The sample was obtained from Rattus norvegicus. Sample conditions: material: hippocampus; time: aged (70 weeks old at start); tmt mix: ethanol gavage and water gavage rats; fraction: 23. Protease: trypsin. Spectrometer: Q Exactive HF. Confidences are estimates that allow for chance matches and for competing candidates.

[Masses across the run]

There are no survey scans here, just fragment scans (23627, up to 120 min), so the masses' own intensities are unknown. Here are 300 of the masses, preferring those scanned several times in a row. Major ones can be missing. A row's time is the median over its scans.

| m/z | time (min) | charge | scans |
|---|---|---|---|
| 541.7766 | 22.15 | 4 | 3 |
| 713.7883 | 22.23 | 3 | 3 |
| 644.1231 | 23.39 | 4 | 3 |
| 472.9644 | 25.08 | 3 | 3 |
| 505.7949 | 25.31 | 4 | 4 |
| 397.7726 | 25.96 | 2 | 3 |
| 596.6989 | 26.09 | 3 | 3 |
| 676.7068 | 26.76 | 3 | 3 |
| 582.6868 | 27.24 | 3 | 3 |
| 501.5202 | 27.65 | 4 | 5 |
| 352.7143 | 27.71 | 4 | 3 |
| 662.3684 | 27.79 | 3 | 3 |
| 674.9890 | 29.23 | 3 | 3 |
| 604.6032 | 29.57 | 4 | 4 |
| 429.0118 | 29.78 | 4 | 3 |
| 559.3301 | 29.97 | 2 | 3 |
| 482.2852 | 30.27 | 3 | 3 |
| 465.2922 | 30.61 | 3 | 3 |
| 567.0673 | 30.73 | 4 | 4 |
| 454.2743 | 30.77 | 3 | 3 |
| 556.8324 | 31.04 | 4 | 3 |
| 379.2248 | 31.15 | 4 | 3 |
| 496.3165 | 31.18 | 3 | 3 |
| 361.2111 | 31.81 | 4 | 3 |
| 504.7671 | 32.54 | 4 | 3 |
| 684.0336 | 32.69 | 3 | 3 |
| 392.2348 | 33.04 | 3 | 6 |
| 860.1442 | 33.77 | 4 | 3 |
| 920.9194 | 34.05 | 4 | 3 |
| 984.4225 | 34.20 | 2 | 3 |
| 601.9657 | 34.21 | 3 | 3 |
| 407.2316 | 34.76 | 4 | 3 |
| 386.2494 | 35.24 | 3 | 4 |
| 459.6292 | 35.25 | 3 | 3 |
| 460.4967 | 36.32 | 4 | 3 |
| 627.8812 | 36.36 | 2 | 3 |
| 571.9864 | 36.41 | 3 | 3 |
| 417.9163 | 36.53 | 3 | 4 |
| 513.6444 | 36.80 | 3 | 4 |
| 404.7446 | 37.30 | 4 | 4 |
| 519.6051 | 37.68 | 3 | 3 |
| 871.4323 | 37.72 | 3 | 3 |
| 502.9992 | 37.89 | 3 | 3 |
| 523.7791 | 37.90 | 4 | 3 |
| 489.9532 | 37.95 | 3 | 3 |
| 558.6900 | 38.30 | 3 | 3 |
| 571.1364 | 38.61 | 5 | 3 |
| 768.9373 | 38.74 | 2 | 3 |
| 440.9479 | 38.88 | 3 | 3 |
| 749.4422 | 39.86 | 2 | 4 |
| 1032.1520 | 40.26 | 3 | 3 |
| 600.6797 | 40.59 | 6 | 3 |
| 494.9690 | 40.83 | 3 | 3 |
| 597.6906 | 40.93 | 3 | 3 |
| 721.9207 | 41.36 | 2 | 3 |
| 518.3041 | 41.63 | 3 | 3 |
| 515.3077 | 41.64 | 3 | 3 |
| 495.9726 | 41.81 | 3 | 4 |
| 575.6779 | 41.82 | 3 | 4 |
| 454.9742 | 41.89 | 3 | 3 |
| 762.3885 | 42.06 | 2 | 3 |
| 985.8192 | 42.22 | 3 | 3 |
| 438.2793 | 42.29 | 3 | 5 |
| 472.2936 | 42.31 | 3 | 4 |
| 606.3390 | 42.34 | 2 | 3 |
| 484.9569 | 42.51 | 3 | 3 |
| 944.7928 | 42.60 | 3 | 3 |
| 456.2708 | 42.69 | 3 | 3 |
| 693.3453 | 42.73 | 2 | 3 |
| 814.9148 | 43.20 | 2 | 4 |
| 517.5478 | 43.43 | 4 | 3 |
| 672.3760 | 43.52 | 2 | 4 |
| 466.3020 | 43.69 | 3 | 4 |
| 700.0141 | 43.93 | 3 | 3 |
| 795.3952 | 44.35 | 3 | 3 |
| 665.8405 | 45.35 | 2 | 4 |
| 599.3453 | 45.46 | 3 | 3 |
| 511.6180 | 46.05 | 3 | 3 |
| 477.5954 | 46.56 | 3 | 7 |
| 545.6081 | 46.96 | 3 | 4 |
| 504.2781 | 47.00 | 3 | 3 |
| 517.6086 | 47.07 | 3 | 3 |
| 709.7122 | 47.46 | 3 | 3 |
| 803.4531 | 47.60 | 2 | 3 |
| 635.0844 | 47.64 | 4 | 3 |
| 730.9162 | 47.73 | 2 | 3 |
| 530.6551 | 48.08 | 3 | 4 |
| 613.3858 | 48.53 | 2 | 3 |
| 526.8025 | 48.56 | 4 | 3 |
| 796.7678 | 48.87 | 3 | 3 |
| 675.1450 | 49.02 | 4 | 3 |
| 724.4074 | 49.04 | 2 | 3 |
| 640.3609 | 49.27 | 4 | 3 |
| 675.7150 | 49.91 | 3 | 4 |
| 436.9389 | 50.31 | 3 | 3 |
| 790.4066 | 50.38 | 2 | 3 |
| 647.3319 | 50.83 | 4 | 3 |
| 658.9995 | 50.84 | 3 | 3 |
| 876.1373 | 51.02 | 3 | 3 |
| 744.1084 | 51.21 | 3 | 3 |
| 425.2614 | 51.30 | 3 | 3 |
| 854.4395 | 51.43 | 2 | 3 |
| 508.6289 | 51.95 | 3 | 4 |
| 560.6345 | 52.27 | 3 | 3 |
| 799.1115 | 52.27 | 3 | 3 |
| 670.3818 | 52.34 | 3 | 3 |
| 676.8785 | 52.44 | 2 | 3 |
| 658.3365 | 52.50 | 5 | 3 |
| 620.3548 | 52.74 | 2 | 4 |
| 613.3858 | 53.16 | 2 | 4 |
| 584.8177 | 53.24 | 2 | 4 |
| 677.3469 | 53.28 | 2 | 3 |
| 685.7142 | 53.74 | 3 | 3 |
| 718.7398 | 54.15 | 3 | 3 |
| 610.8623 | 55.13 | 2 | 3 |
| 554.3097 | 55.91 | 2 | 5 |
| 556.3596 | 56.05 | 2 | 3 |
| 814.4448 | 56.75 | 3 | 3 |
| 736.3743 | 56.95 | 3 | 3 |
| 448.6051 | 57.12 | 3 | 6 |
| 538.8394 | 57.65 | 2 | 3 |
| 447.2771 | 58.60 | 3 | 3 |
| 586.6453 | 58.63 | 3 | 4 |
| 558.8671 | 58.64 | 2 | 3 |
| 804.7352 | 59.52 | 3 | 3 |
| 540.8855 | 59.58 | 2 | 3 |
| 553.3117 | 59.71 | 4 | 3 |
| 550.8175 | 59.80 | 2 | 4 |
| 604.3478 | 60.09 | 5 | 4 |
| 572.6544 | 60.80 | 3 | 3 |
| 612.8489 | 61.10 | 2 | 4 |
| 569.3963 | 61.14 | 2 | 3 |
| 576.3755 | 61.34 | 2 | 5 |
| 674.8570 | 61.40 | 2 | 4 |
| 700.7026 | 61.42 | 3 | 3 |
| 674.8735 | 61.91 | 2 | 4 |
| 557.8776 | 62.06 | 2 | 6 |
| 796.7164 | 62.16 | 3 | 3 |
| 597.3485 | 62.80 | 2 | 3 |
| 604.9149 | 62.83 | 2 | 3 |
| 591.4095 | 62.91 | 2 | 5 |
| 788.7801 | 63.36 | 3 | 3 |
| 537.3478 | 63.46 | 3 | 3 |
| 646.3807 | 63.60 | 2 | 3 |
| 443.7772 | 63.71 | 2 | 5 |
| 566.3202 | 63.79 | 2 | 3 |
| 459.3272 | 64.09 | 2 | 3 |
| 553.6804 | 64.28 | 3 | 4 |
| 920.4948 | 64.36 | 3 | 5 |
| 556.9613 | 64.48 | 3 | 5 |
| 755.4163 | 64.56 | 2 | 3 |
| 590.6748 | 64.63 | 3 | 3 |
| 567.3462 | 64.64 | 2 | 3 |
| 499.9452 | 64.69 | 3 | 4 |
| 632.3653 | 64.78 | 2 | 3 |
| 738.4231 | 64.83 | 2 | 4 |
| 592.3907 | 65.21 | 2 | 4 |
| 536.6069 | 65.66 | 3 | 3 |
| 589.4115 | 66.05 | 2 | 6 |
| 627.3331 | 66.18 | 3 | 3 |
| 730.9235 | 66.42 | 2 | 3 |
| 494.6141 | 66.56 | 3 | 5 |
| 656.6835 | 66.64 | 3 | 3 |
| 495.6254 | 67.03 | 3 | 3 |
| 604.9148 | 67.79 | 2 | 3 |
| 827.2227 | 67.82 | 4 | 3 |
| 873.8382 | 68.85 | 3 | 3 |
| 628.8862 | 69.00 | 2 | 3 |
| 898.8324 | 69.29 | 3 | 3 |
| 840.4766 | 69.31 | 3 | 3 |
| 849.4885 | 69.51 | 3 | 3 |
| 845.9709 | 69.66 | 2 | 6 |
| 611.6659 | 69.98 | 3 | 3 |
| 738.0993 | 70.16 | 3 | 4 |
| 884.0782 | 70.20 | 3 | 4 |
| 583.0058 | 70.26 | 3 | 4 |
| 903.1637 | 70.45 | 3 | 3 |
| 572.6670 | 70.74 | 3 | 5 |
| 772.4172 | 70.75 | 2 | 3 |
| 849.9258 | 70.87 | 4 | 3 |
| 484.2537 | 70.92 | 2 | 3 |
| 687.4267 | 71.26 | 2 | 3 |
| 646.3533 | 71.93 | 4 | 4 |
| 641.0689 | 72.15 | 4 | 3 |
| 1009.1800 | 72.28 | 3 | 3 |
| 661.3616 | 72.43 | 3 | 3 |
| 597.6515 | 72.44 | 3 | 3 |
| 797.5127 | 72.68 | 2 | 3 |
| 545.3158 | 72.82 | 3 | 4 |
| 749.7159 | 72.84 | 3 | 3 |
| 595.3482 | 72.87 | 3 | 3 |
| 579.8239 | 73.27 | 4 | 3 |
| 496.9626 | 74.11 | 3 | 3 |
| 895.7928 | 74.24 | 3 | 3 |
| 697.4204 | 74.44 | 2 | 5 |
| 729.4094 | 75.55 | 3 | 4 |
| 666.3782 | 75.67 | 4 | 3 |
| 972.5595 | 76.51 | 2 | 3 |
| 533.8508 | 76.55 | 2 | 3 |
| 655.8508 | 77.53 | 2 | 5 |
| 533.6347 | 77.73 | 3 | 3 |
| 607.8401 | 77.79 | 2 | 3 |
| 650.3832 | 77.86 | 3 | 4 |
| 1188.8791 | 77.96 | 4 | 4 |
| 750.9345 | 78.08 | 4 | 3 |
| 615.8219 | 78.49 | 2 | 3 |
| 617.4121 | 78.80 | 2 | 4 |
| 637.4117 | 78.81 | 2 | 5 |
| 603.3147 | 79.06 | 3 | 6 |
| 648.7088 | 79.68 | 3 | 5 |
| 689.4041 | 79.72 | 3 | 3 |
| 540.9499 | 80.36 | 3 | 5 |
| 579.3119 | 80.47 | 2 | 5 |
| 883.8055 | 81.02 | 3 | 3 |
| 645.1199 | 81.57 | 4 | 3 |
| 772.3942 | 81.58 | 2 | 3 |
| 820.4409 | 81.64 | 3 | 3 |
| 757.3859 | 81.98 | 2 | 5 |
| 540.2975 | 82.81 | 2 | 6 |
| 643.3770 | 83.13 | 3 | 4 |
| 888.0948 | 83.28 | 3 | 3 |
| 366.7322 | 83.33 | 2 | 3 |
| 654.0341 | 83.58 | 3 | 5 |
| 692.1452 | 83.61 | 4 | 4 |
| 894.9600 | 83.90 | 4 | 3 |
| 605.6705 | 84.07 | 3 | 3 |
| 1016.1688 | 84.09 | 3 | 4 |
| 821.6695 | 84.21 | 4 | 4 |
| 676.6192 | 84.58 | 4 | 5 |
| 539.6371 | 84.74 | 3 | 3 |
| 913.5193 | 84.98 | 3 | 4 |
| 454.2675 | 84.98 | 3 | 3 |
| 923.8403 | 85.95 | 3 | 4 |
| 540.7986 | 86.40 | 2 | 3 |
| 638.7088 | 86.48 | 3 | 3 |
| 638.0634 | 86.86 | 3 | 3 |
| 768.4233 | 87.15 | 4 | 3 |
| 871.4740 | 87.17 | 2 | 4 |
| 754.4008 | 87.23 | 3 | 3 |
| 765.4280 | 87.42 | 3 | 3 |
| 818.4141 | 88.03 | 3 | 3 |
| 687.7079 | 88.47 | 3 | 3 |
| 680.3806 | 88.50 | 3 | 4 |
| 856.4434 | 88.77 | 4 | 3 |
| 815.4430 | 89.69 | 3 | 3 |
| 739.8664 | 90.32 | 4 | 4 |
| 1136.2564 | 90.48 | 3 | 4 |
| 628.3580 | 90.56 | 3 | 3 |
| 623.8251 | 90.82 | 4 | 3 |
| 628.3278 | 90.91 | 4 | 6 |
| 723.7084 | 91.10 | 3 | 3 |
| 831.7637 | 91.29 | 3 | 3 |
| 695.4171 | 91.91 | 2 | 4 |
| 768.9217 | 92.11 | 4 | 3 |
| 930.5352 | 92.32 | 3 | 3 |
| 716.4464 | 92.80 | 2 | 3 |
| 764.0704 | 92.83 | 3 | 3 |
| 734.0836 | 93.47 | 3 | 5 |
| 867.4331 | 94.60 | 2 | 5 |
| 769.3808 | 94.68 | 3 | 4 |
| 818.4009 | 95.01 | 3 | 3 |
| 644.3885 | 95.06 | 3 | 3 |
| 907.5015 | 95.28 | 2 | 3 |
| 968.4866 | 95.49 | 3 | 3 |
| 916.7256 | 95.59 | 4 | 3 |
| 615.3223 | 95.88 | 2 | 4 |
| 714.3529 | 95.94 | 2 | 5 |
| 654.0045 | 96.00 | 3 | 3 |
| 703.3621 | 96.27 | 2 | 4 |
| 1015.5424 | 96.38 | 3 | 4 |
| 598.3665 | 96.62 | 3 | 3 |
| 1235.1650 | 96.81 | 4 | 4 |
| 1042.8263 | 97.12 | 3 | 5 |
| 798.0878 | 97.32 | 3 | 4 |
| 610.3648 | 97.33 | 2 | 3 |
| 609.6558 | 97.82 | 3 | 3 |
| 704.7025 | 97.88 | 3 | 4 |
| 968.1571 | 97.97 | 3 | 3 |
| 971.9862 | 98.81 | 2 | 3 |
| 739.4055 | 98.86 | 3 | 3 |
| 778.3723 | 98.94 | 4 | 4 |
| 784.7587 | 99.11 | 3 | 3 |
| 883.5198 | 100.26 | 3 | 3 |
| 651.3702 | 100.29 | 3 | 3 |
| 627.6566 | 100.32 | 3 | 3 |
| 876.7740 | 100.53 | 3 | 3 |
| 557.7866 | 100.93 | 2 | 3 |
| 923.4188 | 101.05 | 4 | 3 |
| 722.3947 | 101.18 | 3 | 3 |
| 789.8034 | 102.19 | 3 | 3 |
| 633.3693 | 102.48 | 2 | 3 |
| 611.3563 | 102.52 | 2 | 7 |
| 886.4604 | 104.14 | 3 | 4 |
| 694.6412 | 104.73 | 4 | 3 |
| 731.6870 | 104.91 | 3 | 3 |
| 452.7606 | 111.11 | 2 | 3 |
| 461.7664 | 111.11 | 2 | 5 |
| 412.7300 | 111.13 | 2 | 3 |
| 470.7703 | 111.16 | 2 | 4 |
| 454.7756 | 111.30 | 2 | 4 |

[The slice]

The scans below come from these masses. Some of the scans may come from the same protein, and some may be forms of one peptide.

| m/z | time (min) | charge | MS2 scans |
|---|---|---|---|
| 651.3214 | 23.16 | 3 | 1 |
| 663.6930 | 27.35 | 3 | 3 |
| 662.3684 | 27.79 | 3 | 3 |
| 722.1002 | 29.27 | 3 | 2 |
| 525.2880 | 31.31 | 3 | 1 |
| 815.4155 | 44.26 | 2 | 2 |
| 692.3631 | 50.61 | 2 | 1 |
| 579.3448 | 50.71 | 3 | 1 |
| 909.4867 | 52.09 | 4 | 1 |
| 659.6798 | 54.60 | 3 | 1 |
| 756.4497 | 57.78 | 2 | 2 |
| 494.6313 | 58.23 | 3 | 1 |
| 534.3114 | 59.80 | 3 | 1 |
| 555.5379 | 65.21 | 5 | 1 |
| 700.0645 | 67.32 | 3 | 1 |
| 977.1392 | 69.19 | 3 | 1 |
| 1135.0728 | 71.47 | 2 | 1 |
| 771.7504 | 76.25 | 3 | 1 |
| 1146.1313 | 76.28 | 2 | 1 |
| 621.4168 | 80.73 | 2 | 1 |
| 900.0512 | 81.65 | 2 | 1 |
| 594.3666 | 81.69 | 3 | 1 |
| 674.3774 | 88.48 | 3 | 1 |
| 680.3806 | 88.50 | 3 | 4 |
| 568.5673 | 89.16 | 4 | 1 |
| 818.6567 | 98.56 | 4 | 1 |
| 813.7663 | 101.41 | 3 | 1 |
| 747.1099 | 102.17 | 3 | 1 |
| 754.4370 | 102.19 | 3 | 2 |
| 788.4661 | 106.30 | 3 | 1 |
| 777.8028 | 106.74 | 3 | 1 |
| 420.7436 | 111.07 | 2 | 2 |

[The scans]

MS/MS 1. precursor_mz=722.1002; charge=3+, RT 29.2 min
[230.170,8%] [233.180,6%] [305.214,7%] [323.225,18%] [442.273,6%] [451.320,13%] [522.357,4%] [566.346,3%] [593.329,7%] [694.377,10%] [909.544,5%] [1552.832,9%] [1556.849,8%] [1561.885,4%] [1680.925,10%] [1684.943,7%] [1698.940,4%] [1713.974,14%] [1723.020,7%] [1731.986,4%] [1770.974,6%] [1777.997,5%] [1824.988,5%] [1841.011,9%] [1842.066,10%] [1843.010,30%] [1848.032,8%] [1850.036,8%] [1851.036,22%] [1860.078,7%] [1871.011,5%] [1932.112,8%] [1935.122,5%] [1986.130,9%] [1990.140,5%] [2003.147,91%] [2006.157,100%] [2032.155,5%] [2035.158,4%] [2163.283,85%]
Candidate sequences: none found

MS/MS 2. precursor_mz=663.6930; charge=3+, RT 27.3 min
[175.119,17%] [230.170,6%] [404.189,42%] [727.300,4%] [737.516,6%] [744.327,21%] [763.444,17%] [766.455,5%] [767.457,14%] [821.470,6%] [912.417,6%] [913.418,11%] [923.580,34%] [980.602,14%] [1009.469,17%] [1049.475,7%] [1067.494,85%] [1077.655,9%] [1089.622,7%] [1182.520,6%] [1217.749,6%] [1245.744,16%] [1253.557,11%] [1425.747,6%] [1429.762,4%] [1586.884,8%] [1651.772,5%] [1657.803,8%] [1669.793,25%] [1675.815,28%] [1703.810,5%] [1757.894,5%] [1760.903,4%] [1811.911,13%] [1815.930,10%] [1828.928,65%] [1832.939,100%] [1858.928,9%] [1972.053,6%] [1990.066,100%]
Candidate sequences:
1. [TMTpro]-K[TMTpro]ADGPPAPQDGGDR	0.99
Protein: TBC1 domain family, member 10b (Predicted) (Tbc1d10b, A6I9M3)
Fragment assignments:
y1 175.119
y4 404.189
y7-NH3 727.300
b1 737.516
y7 744.327
y9 912.417
b3 923.580
b4 980.602
y10 1009.469
b5 1077.655
a7 1217.749
b7 1245.744

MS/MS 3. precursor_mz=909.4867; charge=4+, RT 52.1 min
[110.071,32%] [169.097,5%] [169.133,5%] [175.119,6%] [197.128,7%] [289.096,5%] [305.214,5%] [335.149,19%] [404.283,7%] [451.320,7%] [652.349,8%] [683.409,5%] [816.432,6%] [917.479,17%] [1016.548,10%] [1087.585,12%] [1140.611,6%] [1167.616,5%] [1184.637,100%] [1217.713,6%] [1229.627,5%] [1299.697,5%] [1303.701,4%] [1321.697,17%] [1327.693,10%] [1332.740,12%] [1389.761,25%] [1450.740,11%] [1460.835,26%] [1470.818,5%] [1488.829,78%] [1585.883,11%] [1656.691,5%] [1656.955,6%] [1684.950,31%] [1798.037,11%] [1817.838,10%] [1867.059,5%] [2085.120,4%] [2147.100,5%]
Candidate sequences:
1. [TMTpro]-VHK[TMTpro]EDDGVPVIC[Carbamidomethyl]QVEHPAVTGNLQTQR	0.99
Protein: Cell adhesion molecule 1 (Cadm1, Q6AYP5)
Fragment assignments:
Imm-H 110.071
internal-PA 169.097
internal-VP-CO 169.133
y1 175.119
internal-VP 197.128
internal-C[Carbamidomethyl]Q 289.096
cleaved tag 305.214
b1 404.283
y12-H2O++ 652.349
y7 816.432
y8 917.479
y9 1016.548
y10 1087.585
y11-NH3 1167.616
y11 1184.637
b5 1217.713
y12 1321.697
b6 1332.740
b7 1389.761
y13 1450.740
a8 1460.835
b8-H2O 1470.818
b8 1488.829
b9 1585.883
a10 1656.955
b10 1684.950
b11 1798.037
y19 2147.100

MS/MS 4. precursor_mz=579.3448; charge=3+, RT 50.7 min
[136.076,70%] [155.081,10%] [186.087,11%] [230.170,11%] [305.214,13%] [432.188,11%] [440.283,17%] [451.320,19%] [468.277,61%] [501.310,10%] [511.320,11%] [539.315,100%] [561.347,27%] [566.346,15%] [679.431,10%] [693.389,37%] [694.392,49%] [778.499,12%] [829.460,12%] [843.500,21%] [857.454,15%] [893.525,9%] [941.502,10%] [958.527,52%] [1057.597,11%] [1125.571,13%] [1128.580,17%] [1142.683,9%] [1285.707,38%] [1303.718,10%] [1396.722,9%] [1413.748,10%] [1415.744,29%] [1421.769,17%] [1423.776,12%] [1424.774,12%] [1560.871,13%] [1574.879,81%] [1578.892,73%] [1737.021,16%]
Candidate sequences:
1. [TMTpro]-GRPLDDVIDK[TMTpro]	0.99
Protein: Ecm29 proteasome adaptor and scaffold (Ecpas, A0A8I6A123)
Fragment assignments:
cleaved tag 305.214
y1 451.320
b2-NH3 501.310
y2 566.346
y3 679.431
y4 778.499
b5 843.500
y5 893.525
b6-NH3 941.502
b6 958.527
b7 1057.597
b9 1285.707

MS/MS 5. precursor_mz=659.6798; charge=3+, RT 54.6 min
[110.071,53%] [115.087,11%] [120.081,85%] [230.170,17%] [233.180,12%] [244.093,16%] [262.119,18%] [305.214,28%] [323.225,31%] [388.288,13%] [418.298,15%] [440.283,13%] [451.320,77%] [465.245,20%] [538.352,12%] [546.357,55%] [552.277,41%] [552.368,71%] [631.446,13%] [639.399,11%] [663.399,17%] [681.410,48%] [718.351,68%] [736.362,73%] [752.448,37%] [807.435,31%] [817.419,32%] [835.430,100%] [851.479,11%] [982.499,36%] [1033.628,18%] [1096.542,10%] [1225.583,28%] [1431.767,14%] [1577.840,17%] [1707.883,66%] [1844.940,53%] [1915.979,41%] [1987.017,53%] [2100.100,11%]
Candidate sequences:
1. [TMTpro]-C[Carbamidomethyl]SPSVFNEAETK[TMTpro]	0.99
Protein: Kinesin heavy chain isoform 5C (Kif5c, P56536)
Fragment assignments:
Imm-F 120.081
internal-NE 244.093
internal-FN 262.119
cleaved tag 305.214
y1 451.320
b1 465.245
b2 552.277
y2 552.368
y3-H2O 663.399
y3 681.410
b4-H2O 718.351
b4 736.362
y4 752.448
a5 807.435
b5-H2O 817.419
b5 835.430
b6 982.499
b7 1096.542
b8 1225.583

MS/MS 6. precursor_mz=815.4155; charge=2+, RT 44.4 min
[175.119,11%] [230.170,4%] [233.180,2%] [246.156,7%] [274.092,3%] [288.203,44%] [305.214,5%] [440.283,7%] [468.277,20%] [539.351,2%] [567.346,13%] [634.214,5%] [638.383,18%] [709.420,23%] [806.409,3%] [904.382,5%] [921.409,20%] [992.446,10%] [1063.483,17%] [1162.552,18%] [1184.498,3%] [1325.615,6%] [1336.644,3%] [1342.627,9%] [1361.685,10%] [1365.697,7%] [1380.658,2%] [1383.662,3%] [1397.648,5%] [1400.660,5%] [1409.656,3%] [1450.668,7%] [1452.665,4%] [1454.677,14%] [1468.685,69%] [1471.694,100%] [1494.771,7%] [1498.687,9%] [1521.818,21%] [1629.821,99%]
Candidate sequences:
1. [TMTpro]-YVAAPSSSC[Carbamidomethyl]DLR	0.99
Protein: Methylthioribose-1-phosphate isomerase (Mri1, Q5HZE4)
Fragment assignments:
y1 175.119
y2 288.203
cleaved tag 305.214
a1 440.283
b1 468.277
a2 539.351
b2 567.346
internal-PSSSC[Carbamidomethyl]D 634.214
b3 638.383
b4 709.420
parent-H2O++ 806.409
y8-NH3 904.382
y8 921.409
y9 992.446
y10 1063.483
y11 1162.552
b10 1342.627
parent 1629.821

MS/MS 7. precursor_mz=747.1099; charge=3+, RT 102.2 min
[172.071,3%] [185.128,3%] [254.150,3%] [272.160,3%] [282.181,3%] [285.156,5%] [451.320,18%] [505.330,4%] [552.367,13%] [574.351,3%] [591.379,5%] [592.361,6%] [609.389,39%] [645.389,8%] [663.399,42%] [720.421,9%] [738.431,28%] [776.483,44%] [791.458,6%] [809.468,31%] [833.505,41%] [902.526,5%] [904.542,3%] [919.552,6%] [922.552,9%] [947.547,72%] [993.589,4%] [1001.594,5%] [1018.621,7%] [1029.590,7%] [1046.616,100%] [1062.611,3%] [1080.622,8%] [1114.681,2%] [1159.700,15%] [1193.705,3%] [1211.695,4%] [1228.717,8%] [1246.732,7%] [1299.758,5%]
Candidate sequences:
1. [TMTpro]-SLSALGNVISALAEGTK[TMTpro]	0.99
Protein: Kinesin heavy chain isoform 5C (Kif5c, P56536) (or a close relative)
Fragment assignments:
internal-GN 172.071
internal-AL 185.128
internal-LSA-H2O 254.150
internal-LSA 272.160
internal-LGN 285.156
y1 451.320
b2 505.330
y2 552.367
b3-H2O 574.351
y3-H2O 591.379
b3 592.361
y3 609.389
b4-H2O 645.389
b4 663.399
y4-H2O 720.421
y4 738.431
b5 776.483
y5-H2O 791.458
y5 809.468
b6 833.505
y6-H2O 904.542
a7 919.552
y6 922.552
b7 947.547
y7 993.589
a8 1018.621
b8-NH3 1029.590
b8 1046.616
y8-H2O 1062.611
y8 1080.622
b9 1159.700
y9 1193.705
b10-H2O 1228.717
b10 1246.732
b11-H2O 1299.758

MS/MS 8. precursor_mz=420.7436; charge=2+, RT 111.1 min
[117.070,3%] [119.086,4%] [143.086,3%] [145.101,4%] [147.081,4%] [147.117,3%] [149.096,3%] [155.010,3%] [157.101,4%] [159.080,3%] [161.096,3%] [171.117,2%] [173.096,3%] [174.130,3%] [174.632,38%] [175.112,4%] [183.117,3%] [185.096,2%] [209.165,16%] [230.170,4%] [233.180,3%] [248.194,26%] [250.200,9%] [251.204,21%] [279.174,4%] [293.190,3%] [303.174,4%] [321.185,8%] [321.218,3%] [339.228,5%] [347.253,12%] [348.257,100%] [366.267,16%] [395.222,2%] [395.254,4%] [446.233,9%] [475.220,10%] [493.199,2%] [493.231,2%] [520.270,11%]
Candidate sequences: unidentified

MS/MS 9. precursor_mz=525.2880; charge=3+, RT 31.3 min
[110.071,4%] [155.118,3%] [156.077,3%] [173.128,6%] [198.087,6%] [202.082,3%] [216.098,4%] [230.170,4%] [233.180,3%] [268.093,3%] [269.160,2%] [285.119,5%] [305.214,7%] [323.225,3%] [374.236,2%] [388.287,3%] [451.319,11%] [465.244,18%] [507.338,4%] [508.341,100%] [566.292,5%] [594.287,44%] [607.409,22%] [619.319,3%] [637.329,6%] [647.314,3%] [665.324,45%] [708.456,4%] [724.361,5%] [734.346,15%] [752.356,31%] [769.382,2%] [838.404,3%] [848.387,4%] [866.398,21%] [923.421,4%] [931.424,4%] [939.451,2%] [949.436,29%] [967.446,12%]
Candidate sequences:
1. [TMTpro]-C[Carbamidomethyl]EASNTVGK[TMTpro]	0.99
Protein: Cell adhesion molecule 1 (Cadm1, Q6AYP5)
Fragment assignments:
internal-NT-H2O 198.087
internal-SN 202.082
internal-NT 216.098
cleaved tag 305.214
y1 451.319
b1 465.244
y2 508.341
a2 566.292
b2 594.287
y3 607.409
a3 637.329
b3-H2O 647.314
b3 665.324
y4 708.456
a4 724.361
b4-H2O 734.346
b4 752.356
a5 838.404
b5-H2O 848.387
b5 866.398
a6 939.451
b6-H2O 949.436
b6 967.446

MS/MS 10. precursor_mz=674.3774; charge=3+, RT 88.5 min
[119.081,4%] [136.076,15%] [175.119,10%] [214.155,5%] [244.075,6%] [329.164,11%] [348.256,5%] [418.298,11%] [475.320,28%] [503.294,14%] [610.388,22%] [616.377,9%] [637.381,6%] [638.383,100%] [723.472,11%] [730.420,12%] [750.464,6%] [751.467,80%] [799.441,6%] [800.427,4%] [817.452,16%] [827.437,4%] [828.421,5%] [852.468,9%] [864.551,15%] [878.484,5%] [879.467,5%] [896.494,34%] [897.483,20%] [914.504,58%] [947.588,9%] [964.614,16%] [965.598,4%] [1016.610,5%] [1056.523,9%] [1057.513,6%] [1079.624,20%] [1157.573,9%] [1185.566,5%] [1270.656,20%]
Candidate sequences:
1. [TMTpro]-LGYILT[Dehydrated]C[Carbamidomethyl]PSNLGTGLR	0.55
2. [TMTpro]-LGYILTC[Carbamidomethyl]PS[Dehydrated]NLGTGLR	0.20
Protein: Creatine kinase B-type (Ckb, P07335) (or a close relative), if the peptide is right
Fragment assignments for the first candidate:
Imm-Y 136.076
y1 175.119
internal-T[Dehydrated]C[Carbamidomethyl] 244.075
b1 418.298
b2 475.320
y5 503.294
a3 610.388
y6 616.377
b3 638.383
a4 723.472
y7 730.420
b4 751.467
y8-H2O 799.441
y8-NH3 800.427
y8 817.452
b5 864.551
y9-H2O 896.494
y9-NH3 897.483
y9 914.504
b6 947.588
y10-H2O 1056.523
y10-NH3 1057.513
y11 1157.573
y12 1270.656

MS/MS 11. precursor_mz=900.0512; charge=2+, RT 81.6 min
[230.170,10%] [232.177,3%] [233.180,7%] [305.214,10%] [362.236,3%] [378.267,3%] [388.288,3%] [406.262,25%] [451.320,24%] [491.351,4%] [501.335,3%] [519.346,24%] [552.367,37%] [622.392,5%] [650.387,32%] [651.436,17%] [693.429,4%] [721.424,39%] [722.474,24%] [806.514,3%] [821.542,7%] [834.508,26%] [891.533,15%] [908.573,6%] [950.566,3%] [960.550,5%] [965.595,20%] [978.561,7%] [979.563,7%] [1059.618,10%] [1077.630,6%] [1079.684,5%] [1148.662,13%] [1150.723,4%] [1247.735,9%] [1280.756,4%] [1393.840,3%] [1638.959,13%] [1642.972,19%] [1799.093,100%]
Candidate sequences:
1. [TMTpro]-TLMALGSVAVTK[TMTpro]	0.99
Protein: Transgelin-3 (Tagln3, P37805)
Fragment assignments:
cleaved tag 305.214
a1 378.267
b1 406.262
y1 451.320
a2 491.351
b2-H2O 501.335
b2 519.346
y2 552.367
a3 622.392
b3 650.387
y3 651.436
a4 693.429
b4 721.424
y4 722.474
a5 806.514
y5 821.542
b5 834.508
b6 891.533
y6 908.573
a7 950.566
b7-H2O 960.550
y7 965.595
b7 978.561
b7 isotope 979.563
b8-H2O 1059.618
b8 1077.630
b9 1148.662
b10 1247.735
y10 1280.756
y11 1393.840
parent 1799.093

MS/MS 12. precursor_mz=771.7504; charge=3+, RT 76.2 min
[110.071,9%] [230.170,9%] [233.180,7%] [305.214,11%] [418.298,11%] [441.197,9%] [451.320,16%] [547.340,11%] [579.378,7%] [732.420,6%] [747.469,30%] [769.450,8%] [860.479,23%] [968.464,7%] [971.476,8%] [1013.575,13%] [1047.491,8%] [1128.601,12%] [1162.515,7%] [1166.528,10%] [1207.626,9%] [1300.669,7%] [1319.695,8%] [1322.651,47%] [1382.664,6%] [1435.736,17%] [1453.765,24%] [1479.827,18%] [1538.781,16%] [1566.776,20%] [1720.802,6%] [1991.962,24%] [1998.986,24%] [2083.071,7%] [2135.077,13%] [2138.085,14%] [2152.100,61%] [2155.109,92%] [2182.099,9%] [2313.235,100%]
Candidate sequences:
1. [TMTpro]-LEQGQPIDDLMPAQK[TMTpro] with a sodium ion in place of a proton (+21.982 Da) (unlocalised)	0.90
Protein: Creatine kinase B-type (Ckb, P07335)
Fragment assignments:
cleaved tag 305.214
b1 418.298
y1 451.320
b2 547.340
y2 579.378
b4 732.420
y4 747.469
b5 860.479
y7 1128.601
b9 1322.651
b10 1435.736
y10 1453.765
a11 1538.781
b11 1566.776
parent 2313.235

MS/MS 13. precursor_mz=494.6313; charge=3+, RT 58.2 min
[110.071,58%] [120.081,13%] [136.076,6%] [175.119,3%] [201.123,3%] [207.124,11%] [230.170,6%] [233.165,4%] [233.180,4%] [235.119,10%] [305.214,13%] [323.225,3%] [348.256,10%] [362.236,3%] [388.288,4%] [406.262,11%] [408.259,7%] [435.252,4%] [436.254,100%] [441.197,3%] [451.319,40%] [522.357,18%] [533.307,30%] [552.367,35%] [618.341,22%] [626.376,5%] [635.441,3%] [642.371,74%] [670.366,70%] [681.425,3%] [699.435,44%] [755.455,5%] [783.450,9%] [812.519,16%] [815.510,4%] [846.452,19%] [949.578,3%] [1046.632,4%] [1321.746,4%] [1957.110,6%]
Candidate sequences:
1. [TMTpro]-MPHLFTK[TMTpro]	0.99
Protein: Ecm29 proteasome adaptor and scaffold (Ecpas, A0A8I6A123)
Fragment assignments:
Imm-H 110.071
Imm-F 120.081
internal-PH-CO 207.124
internal-PH 235.119
cleaved tag 305.214
a1 408.259
b1 436.254
y1 451.319
b2 533.307
y2 552.367
a3 642.371
b3 670.366
y3-H2O 681.425
y3 699.435
a4 755.455
b4 783.450
y4 812.519
y5 949.578
y6 1046.632

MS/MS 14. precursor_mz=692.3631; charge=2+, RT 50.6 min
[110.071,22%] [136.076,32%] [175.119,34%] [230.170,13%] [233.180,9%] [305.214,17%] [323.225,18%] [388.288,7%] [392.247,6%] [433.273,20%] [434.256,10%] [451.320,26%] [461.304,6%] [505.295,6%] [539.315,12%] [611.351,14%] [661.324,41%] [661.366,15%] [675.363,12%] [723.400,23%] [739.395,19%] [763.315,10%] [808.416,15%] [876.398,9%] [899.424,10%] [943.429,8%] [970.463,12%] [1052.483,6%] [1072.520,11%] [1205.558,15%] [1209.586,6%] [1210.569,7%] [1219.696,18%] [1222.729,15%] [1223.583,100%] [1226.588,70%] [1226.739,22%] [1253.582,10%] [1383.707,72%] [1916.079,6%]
Candidate sequences:
1. [TMTpro]-GVFDVSNADR	0.60
Protein: Creatine kinase B-type (Ckb, P07335), if the peptide is right
Fragment assignments:
y1 175.119
cleaved tag 305.214
b2 461.304
y6 661.324
b4 723.400

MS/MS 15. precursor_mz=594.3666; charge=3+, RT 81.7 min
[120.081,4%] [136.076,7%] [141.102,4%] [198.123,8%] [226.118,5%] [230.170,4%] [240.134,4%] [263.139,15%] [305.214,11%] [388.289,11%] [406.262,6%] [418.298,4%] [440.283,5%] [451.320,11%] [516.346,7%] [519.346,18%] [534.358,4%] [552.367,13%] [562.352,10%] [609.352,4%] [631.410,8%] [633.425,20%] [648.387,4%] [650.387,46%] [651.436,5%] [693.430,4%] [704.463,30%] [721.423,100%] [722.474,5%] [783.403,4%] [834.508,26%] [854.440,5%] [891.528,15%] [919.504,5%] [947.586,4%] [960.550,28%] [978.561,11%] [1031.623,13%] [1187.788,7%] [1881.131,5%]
Candidate sequences: no reliable match

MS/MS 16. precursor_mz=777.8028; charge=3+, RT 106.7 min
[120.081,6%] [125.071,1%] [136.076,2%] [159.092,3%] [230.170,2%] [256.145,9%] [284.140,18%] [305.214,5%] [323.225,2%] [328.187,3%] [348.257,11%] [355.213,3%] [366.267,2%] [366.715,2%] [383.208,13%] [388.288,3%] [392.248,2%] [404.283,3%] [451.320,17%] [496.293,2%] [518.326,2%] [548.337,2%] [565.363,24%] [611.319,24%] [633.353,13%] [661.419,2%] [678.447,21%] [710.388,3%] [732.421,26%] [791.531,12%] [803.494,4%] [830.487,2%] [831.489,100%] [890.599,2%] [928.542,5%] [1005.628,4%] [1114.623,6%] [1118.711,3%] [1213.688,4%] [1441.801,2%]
Candidate sequences:
1. [TMTpro]-VNDVVPWVLDVILNK[TMTpro]	0.99
Protein: Ecm29 proteasome adaptor and scaffold (Ecpas, A0A8I6A123)
Fragment assignments:
Imm-W 159.092
internal-PW-CO 256.145
internal-PW 284.140
cleaved tag 305.214
internal-VLD 328.187
internal-VPW 383.208
b1 404.283
y1 451.320
internal-PWVL 496.293
b2 518.326
y2-NH3 548.337
y2 565.363
internal-PWVLD 611.319
b3 633.353
y3-NH3 661.419
y3 678.447
internal-PWVLDV 710.388
b4 732.421
y4 791.531
a5 803.494
b5 831.489
y5 890.599
b6 928.542
y6 1005.628
b7 1114.623
y7 1118.711
b8 1213.688
b10 1441.801

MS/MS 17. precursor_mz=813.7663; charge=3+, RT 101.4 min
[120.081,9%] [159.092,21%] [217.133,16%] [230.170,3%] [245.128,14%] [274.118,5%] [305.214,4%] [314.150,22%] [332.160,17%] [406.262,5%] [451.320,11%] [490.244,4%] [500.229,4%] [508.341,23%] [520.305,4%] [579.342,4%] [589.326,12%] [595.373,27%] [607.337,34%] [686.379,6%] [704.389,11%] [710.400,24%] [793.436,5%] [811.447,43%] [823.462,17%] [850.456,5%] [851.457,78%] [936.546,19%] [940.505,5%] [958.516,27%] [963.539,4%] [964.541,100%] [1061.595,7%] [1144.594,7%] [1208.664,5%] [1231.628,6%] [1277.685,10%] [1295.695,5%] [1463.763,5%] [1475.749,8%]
Candidate sequences:
1. [TMTpro]-TGGSPFLPFSWFTDSGK[TMTpro]	0.99
Protein: RCG33781, isoform CRA_b (Samd14, A6HI78)
Fragment assignments:
Imm-F 120.081
Imm-W 159.092
internal-PF-CO 217.133
internal-PF 245.128
internal-SW 274.118
cleaved tag 305.214
internal-SPF-H2O 314.150
internal-SPF 332.160
b1 406.262
y1 451.320
y2 508.341
b3 520.305
a4 579.342
b4-H2O 589.326
y3 595.373
b4 607.337
b5-H2O 686.379
b5 704.389
y4 710.400
y5-H2O 793.436
y5 811.447
a6 823.462
b6 851.457
a7 936.546
y6-H2O 940.505
y6 958.516
b7 964.541
b8 1061.595
y7 1144.594
b9 1208.664
y8 1231.628
b10-H2O 1277.685
b10 1295.695
b11-H2O 1463.763
y10 1475.749

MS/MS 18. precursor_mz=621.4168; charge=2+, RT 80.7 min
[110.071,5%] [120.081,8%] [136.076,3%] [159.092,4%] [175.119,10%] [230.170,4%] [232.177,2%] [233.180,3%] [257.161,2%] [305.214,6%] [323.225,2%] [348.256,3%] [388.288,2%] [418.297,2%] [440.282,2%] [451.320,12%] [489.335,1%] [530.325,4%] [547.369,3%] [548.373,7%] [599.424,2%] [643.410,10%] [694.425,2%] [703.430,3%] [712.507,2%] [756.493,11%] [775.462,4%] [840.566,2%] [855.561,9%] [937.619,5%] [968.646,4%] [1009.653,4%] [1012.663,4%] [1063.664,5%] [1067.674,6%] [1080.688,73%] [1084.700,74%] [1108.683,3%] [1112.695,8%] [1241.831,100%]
Candidate sequences:
1. [TMTpro]-PQLLVLVR	0.90
Protein: Solute carrier family 12 member 5 (Slc12a5, Q63633)
Fragment assignments:
y1 175.119
y2-NH3 257.161
cleaved tag 305.214
b2 530.325
y5 599.424
b3 643.410
y6 712.507
b4 756.493
y7 840.566
b5 855.561
b6 968.646
parent 1241.831

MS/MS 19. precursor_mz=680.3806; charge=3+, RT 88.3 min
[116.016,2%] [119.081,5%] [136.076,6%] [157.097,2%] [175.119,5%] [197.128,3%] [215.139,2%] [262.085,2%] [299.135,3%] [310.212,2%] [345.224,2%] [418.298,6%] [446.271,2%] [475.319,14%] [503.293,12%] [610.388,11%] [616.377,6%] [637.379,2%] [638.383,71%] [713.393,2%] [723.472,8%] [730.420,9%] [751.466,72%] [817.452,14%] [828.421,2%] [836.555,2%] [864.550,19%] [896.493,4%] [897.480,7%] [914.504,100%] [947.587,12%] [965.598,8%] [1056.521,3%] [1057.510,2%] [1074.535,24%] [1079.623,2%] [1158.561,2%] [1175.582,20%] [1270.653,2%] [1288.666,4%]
Candidate sequences:
1. [TMTpro]-LGYILTC[Carbamidomethyl]PSNLGTGLR	0.99
Protein: Creatine kinase B-type (Ckb, P07335) (or a close relative)
Fragment assignments:
Imm-Y 136.076
y1 175.119
internal-LT-H2O 197.128
internal-LT 215.139
internal-TC[Carbamidomethyl] 262.085
internal-PSN 299.135
y3 345.224
b1 418.298
y4 446.271
b2 475.319
y5 503.293
a3 610.388
y6 616.377
b3 638.383
y7-NH3 713.393
a4 723.472
y7 730.420
b4 751.466
y8 817.452
a5 836.555
b5 864.550
y9-H2O 896.493
y9-NH3 897.480
y9 914.504
b6-H2O 947.587
b6 965.598
y10-H2O 1056.521
y10-NH3 1057.510
y10 1074.535
y11-NH3 1158.561
y11 1175.582
y12-H2O 1270.653
y12 1288.666

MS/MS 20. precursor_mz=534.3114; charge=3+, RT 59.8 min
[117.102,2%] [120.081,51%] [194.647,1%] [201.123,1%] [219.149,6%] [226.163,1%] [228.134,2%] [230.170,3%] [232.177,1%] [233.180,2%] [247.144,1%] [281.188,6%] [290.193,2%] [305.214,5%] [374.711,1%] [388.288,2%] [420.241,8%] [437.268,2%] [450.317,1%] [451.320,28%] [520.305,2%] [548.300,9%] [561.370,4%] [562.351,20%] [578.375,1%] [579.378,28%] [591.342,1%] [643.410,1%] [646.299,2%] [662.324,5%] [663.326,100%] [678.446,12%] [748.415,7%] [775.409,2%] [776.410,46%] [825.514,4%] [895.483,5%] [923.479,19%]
Candidate sequences:
1. [TMTpro]-DQDIFVQK[TMTpro]	0.99
Protein: Biliverdin reductase A (Blvra, P46844)
Fragment assignments:
Imm-F 120.081
internal-FV-CO 219.149
y1++ 226.163
internal-VQ 228.134
internal-FV 247.144
y2++ 290.193
cleaved tag 305.214
b1 420.241
y1 451.320
a2 520.305
b2 548.300
y2-H2O 561.370
y2-NH3 562.351
y2 579.378
y7++ 591.342
b3-NH3 646.299
b3 663.326
y3 678.446
a4 748.415
b4 776.410
y4 825.514
a5 895.483
b5 923.479

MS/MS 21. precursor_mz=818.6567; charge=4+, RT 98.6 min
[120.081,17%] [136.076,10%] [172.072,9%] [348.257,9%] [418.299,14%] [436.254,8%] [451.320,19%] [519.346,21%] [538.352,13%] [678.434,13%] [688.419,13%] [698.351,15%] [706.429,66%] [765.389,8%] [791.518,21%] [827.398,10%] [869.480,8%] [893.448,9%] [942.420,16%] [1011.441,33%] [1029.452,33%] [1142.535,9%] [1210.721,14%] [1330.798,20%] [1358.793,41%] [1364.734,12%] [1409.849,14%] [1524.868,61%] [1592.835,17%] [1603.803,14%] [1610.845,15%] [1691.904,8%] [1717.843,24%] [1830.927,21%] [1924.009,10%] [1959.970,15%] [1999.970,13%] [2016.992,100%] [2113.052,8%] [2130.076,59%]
Candidate sequences:
1. [TMTpro]-MFDEDSILGELNGPLREEIVNFNC[Carbamidomethyl]R	0.90
Protein: Potassium/sodium hyperpolarization-activated cyclic nucleotide-gated channel 2 (Hcn2, Q9JKA9)
Fragment assignments:
Imm-F 120.081
internal-NG 172.072
b1 436.254
b3 698.351
b4 827.398
b5 942.420
b6-H2O 1011.441
b6 1029.452
b7 1142.535
y13 1603.803
y14 1717.843
y15 1830.927
y16 1959.970
y17-NH3 1999.970
y17 2016.992
y18-NH3 2113.052
y18 2130.076

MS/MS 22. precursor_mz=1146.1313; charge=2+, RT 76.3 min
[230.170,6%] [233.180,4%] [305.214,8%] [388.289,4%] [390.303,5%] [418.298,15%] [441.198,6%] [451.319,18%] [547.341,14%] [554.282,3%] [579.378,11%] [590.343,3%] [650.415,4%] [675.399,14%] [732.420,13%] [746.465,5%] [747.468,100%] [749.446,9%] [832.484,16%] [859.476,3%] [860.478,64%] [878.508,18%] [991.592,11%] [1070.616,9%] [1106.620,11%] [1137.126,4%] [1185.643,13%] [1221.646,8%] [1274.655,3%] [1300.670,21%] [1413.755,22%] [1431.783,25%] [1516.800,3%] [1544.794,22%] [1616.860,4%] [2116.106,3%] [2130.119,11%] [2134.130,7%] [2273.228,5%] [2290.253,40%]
Compared with scan 12, the neutral mass is about 21.98 Da lighter. The peaks in common include that scan's b1, b2, b4, b5, y1, y2 and y4. Shifted by that mass: that scan's b9 to 1300.670, b10 to 1413.755, b11 to 1544.794, y7 to 1106.620, y10 to 1431.783.
Candidate sequences:
1. [TMTpro]-LEQGQPIDDLMPAQK[TMTpro]	0.99
Protein: Creatine kinase B-type (Ckb, P07335)
Fragment assignments:
cleaved tag 305.214
a1 390.303
b1 418.298
internal-PIDD 441.198
y1 451.319
b2 547.341
internal-PIDDL 554.282
y2 579.378
y3 650.415
b3 675.399
b4 732.420
y4 747.468
a5 832.484
b5 860.478
y5 878.508
y6 991.592
b7 1070.616
y7 1106.620
parent-H2O++ 1137.126
b8 1185.643
y8 1221.646
b9 1300.670
b10 1413.755
y10 1431.783
a11 1516.800
b11 1544.794
y12 1616.860

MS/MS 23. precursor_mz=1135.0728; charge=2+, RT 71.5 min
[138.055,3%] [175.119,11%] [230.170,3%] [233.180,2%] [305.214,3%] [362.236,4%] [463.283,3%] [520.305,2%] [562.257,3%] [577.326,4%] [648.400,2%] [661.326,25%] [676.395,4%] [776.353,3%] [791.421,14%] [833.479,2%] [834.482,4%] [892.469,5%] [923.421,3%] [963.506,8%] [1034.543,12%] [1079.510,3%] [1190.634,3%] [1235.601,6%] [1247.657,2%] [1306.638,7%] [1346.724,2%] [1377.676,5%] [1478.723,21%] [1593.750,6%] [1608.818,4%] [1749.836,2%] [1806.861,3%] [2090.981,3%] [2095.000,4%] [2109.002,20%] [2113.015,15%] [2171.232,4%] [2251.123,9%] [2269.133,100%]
Candidate sequences:
1. [TMTpro]-GTGGVDTAAVGGVFDVSNADR	0.99
Protein: Creatine kinase B-type (Ckb, P07335)
Fragment assignments:
y1 175.119
cleaved tag 305.214
b1 362.236
b2 463.283
b3 520.305
y5 562.257
b4 577.326
a5 648.400
y6 661.326
b5 676.395
y7 776.353
b6 791.421
b7 892.469
y8 923.421
b8 963.506
b9 1034.543
y10 1079.510
b11 1190.634
y12 1235.601
b12 1247.657
y13 1306.638
b13 1346.724
y14 1377.676
y15 1478.723
y16 1593.750
b15 1608.818
y18 1749.836
y19 1806.861
parent 2269.133

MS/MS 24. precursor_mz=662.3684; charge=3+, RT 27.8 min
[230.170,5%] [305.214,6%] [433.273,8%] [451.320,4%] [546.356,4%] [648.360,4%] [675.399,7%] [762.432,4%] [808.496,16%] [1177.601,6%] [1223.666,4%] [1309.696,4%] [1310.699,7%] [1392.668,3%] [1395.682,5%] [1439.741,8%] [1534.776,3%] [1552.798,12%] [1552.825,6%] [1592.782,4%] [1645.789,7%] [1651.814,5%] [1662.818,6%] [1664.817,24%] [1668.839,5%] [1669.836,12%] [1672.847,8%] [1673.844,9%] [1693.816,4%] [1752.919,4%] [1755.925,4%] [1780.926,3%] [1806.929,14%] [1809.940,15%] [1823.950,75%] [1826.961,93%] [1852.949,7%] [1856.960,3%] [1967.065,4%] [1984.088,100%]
Candidate sequences:
1. [TMTpro]-QLESAQTDSNRK[TMTpro]	0.99
Protein: Kinesin heavy chain isoform 5C (Kif5c, P56536)
Fragment assignments:
cleaved tag 305.214
b1 433.273
y1 451.320
b2 546.356
b3 675.399
b4 762.432
y4 808.496
b8 1177.601
y8 1223.666
y9 1310.699
y10 1439.741
b11 1534.776
y11 1552.825

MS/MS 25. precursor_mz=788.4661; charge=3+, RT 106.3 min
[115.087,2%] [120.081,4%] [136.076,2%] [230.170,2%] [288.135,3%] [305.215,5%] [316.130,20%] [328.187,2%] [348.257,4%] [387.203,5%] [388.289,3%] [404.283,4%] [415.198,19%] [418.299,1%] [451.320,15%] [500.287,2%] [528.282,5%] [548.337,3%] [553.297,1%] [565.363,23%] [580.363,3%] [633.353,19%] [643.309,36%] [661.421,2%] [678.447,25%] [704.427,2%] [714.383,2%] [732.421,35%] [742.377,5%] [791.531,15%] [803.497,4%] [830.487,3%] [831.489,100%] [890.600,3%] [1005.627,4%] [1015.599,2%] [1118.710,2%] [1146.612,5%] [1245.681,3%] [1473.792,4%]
Against scan 16, the neutral mass is about 31.99 Da heavier. Recurring here: scan 16's b5, y1, y2, y3, y4, y5, y6 and y7. Moved by the same mass: that scan's b7 to 1146.612, b8 to 1245.681, b10 to 1473.792.
Candidate sequences:
1. [TMTpro]-VNDVVPW[Dioxidation]VLDVILNK[TMTpro]	0.90
Protein: Ecm29 proteasome adaptor and scaffold (Ecpas, A0A8I6A123)
Fragment assignments:
internal-PW[Dioxidation]-CO 288.135
cleaved tag 305.215
internal-PW[Dioxidation] 316.130
internal-VLD 328.187
b1 404.283
internal-VPW[Dioxidation] 415.198
y1 451.320
internal-PW[Dioxidation]VL 528.282
y2-NH3 548.337
y2 565.363
b3 633.353
internal-PW[Dioxidation]VLD 643.309
y3-NH3 661.421
y3 678.447
a4 704.427
b4 732.421
internal-PW[Dioxidation]VLDV 742.377
y4 791.531
a5 803.497
b5 831.489
y5 890.600
y6 1005.627
y7 1118.710
b7 1146.612
b8 1245.681
b10 1473.792

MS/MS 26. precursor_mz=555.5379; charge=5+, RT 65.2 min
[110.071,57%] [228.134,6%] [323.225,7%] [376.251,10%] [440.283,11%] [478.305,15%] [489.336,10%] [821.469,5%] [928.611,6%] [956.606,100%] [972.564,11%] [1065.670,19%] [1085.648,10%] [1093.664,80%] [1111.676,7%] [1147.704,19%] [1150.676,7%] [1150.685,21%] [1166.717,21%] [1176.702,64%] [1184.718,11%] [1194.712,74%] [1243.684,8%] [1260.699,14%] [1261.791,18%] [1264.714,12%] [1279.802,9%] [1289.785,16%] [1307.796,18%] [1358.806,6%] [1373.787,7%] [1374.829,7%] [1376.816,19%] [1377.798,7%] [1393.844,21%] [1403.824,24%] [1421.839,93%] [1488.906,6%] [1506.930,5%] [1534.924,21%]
Candidate sequences: not identified

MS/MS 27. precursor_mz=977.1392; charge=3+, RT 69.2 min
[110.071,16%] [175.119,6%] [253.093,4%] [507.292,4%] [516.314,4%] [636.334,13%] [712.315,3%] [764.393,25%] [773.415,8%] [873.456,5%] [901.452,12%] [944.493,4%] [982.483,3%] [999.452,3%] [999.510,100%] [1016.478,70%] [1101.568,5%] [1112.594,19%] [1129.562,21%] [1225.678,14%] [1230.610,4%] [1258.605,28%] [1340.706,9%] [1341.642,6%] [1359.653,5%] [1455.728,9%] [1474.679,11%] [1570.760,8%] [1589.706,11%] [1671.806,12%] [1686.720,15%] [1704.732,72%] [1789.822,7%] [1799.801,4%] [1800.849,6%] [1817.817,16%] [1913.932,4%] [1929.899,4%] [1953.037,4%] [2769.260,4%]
Candidate sequences:
1. [TMTpro]-MAEQHDLETDDDLLPEQEEVIR	0.99
Protein: Ecm29 proteasome adaptor and scaffold (Ecpas, A0A8I6A123)
Fragment assignments:
Imm-H 110.071
y1 175.119
internal-HD 253.093
b2 507.292
y4 516.314
b3 636.334
internal-PEQEEV 712.315
b4 764.393
y6 773.415
a5 873.456
b5 901.452
y8-NH3 982.483
b6-NH3 999.452
y8 999.510
b6 1016.478
a7 1101.568
y9 1112.594
b7 1129.562
y10 1225.678
a8 1230.610
b8 1258.605
y11 1340.706
b9-H2O 1341.642
b9 1359.653
y12 1455.728
b10 1474.679
y13 1570.760
b11 1589.706
y14 1671.806
b12-H2O 1686.720
b12 1704.732
a13 1789.822
b13-H2O 1799.801
y15 1800.849
b13 1817.817
y16 1913.932

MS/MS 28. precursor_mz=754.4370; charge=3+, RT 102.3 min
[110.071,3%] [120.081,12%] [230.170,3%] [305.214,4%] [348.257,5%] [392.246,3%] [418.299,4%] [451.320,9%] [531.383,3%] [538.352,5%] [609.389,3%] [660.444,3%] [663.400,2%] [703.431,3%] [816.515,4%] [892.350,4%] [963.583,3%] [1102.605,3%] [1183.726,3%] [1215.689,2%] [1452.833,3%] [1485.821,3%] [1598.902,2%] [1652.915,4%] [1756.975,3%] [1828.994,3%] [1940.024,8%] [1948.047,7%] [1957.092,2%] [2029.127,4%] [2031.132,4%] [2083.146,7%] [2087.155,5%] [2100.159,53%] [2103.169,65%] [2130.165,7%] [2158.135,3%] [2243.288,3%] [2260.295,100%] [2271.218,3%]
Candidate sequences:
1. [TMTpro]-SLSALGNVISALAEGTK[TMTpro] with a sodium ion in place of a proton (+21.982 Da); the site is not settled	0.40
Protein: Kinesin heavy chain isoform 5C (Kif5c, P56536) (or a close relative), if the peptide is right
Fragment assignments:
cleaved tag 305.214
b1 392.246
y1 451.320
y3 609.389
b4 663.400
y8 1102.605
y9 1215.689
y12 1485.821
y13 1598.902
b14 1652.915
y15 1756.975

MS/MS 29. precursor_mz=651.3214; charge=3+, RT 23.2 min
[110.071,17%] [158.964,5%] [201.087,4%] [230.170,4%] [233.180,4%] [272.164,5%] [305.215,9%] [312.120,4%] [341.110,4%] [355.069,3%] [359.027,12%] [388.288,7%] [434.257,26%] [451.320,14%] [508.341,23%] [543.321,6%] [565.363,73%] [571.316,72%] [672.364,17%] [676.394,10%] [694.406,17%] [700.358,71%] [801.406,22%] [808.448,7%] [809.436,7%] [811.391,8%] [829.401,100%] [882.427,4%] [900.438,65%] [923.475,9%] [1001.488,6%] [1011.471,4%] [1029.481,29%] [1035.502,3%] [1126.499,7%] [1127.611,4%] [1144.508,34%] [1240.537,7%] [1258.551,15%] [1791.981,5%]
Candidate sequences:
1. [TMTpro]-EHEEAEN[Deamidated]NEGGK[TMTpro]	0.90
2. [TMTpro]-EHEEAENN[Deamidated]EGGK[TMTpro]	0.05
Protein: Solute carrier family 12 member 5 (Slc12a5, Q63633)
Fragment assignments for the first candidate:
Imm-H 110.071
internal-EA 201.087
cleaved tag 305.215
b1 434.257
y1 451.320
y2 508.341
a2 543.321
y3 565.363
b2 571.316
a3 672.364
y4-H2O 676.394
y4 694.406
b3 700.358
a4 801.406
y5 808.448
b4-H2O 811.391
b4 829.401
b5-H2O 882.427
b5 900.438
y6 923.475
a6 1001.488
b6-H2O 1011.471
b6 1029.481
b7-H2O 1126.499
b7 1144.508
b8-H2O 1240.537
b8 1258.551

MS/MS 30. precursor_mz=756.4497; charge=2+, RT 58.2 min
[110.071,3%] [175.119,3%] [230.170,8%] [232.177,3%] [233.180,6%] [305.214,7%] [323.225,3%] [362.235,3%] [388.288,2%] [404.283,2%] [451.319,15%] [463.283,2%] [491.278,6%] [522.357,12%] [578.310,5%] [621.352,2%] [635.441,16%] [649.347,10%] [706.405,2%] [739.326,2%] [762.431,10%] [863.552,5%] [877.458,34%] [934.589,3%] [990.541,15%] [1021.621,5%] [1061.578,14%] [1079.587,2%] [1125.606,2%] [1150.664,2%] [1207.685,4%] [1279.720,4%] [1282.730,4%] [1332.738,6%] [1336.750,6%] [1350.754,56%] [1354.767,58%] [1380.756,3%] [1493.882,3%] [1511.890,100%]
Candidate sequences:
1. [TMTpro]-GESALDLAK[TMTpro]	0.99
Protein: Palmitoyltransferase ZDHHC17 (Zdhhc17, E9PTT0)
Fragment assignments:
cleaved tag 305.214
b1 362.235
y1 451.319
a2 463.283
b2 491.278
y2 522.357
b3 578.310
a4 621.352
y3 635.441
b4 649.347
b5 762.431
y5 863.552
b6 877.458
y6 934.589
b7 990.541
y7 1021.621
b8 1061.578
y8 1150.664
parent 1511.890

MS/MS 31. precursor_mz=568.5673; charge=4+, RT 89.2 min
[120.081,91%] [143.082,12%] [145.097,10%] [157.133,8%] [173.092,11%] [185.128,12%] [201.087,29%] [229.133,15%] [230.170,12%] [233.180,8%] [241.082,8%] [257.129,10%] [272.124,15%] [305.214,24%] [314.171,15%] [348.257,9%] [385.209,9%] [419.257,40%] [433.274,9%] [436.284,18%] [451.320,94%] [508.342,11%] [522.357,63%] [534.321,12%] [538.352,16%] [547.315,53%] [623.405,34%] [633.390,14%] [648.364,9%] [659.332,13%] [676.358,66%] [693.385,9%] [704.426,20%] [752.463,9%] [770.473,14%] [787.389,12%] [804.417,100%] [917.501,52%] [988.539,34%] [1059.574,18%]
Candidate sequences:
1. [TMTpro]-NQEQLAAELAEFTAK[TMTpro]	0.99
Protein: Radixin (Rdx, Q5PQK5)
Fragment assignments:
Imm-F 120.081
internal-AA 143.082
internal-TA-CO 145.097
internal-LA-CO 157.133
internal-TA 173.092
internal-LA 185.128
internal-AE 201.087
internal-AAE 272.124
cleaved tag 305.214
internal-AEL 314.171
internal-LAAE 385.209
b1 419.257
y1 451.320
y2 522.357
b2 547.315
y3 623.405
a3 648.364
b3-NH3 659.332
b3 676.358
y4-H2O 752.463
y4 770.473
b4-NH3 787.389
b4 804.417
b5 917.501
b6 988.539
b7 1059.574

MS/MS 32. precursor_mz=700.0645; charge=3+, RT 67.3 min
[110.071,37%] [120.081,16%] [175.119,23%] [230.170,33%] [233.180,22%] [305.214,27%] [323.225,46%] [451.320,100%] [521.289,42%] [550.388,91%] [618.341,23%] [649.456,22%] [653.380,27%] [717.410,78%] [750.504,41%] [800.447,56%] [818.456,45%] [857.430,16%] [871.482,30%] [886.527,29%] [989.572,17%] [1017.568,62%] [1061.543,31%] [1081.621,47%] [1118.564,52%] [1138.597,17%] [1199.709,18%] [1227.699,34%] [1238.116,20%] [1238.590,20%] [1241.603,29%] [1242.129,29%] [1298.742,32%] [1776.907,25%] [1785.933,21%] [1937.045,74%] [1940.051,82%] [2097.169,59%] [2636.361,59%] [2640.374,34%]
Candidate sequences:
1. [TMTpro]-TDPVTNEGMVTVVK[TMTpro]	0.99
Protein: Cadherin-4 (Cdh4, A0A0G2K728)
Fragment assignments:
cleaved tag 305.214
y1 451.320
b2 521.289
y2 550.388
b3 618.341
y3 649.456
b4 717.410
y4 750.504
b5-H2O 800.447
b5 818.456
b7 1061.543
b8 1118.564

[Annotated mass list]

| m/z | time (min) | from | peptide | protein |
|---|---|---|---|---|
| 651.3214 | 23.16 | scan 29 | [TMTpro]-EHEEAEN[Deamidated]NEGGK[TMTpro] (site uncertain) | Slc12a5 |
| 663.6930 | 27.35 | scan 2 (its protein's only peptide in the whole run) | [TMTpro]-K[TMTpro]ADGPPAPQDGGDR | Tbc1d10b (rests on one peptide) |
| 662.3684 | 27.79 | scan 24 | [TMTpro]-QLESAQTDSNRK[TMTpro] | Kif5c |
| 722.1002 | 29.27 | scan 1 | not assigned | - |
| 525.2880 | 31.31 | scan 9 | [TMTpro]-C[Carbamidomethyl]EASNTVGK[TMTpro] | Cadm1 |
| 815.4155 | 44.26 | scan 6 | [TMTpro]-YVAAPSSSC[Carbamidomethyl]DLR | Mri1 |
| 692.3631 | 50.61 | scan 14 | [TMTpro]-GVFDVSNADR (uncertain) | Ckb, if the peptide is right |
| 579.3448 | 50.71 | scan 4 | [TMTpro]-GRPLDDVIDK[TMTpro] | Ecpas |
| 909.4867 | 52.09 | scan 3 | [TMTpro]-VHK[TMTpro]EDDGVPVIC[Carbamidomethyl]QVEHPAVTGNLQTQR | Cadm1 |
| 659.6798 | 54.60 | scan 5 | [TMTpro]-C[Carbamidomethyl]SPSVFNEAETK[TMTpro] | Kif5c |
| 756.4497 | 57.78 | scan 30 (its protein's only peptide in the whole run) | [TMTpro]-GESALDLAK[TMTpro] | Zdhhc17 (rests on one peptide) |
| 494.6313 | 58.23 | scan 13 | [TMTpro]-MPHLFTK[TMTpro] | Ecpas |
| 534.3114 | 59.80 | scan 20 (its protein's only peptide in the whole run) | [TMTpro]-DQDIFVQK[TMTpro] | Blvra (rests on one peptide) |
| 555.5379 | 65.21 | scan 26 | not assigned | - |
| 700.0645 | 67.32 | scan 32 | [TMTpro]-TDPVTNEGMVTVVK[TMTpro] | Cdh4 |
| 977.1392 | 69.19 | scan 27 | [TMTpro]-MAEQHDLETDDDLLPEQEEVIR | Ecpas |
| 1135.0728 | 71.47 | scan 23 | [TMTpro]-GTGGVDTAAVGGVFDVSNADR | Ckb |
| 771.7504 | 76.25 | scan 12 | [TMTpro]-LEQGQPIDDLMPAQK[TMTpro] + a sodium ion in place of a proton (+21.982 Da) (site open) | Ckb |
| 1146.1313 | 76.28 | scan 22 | [TMTpro]-LEQGQPIDDLMPAQK[TMTpro] | Ckb |
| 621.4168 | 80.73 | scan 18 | [TMTpro]-PQLLVLVR | Slc12a5 |
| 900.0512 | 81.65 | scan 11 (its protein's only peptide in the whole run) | [TMTpro]-TLMALGSVAVTK[TMTpro] | Tagln3 (rests on one peptide) |
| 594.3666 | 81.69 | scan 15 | not assigned | - |
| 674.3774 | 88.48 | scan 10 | [TMTpro]-LGYILT[Dehydrated]C[Carbamidomethyl]PSNLGTGLR (uncertain) | Ckb (or a close relative), if the peptide is right |
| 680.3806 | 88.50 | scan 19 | [TMTpro]-LGYILTC[Carbamidomethyl]PSNLGTGLR | Ckb (or a close relative) |
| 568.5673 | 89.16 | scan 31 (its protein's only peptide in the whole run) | [TMTpro]-NQEQLAAELAEFTAK[TMTpro] | Rdx (rests on one peptide) |
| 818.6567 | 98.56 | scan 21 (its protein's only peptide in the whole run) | [TMTpro]-MFDEDSILGELNGPLREEIVNFNC[Carbamidomethyl]R | Hcn2 (rests on one peptide) |
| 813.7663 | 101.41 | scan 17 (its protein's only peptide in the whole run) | [TMTpro]-TGGSPFLPFSWFTDSGK[TMTpro] | Samd14 (rests on one peptide) |
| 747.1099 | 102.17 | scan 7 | [TMTpro]-SLSALGNVISALAEGTK[TMTpro] | Kif5c (or a close relative) |
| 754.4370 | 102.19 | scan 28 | [TMTpro]-SLSALGNVISALAEGTK[TMTpro] with a sodium ion in place of a proton (+21.982 Da) (unlocalised) (only a guess) | Kif5c (or a close relative), if the peptide is right |
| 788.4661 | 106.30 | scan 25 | [TMTpro]-VNDVVPW[Dioxidation]VLDVILNK[TMTpro] | Ecpas |
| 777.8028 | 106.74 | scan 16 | [TMTpro]-VNDVVPWVLDVILNK[TMTpro] | Ecpas |
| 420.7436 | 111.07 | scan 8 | not assigned | - |

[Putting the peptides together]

- Scans 3 and 9: 2 peptides of Cell adhesion molecule 1 (Cadm1, Q6AYP5). These scans cover residues 212-238 and 316-324 of its 476 residues.
- Scans 4, 13, 16, 25 and 27: 4 peptides of Ecm29 proteasome adaptor and scaffold (Ecpas, A0A8I6A123). These scans cover residues 469-475, 810-831, 974-988 and 1231-1240 of its 1884 residues.
- Scans 5, 7 and 24: 3 peptides of Kinesin heavy chain isoform 5C (Kif5c, P56536). These scans cover residues 258-274, 304-315 and 606-617 of its 955 residues. 1 of the peptides could also come from a close relative. Scan 28 may belong here too.
- Scans 12, 19, 22 and 23: 3 peptides of Creatine kinase B-type (Ckb, P07335). These scans cover residues 277-292, 321-341 and 367-381 of its 381 residues. 1 of the peptides could also come from a close relative. Scans 10 and 14 may belong here too.
- Scans 18 and 29: 2 peptides of Solute carrier family 12 member 5 (Slc12a5, Q63633). These scans cover residues 100-111 and 695-702 of its 1139 residues.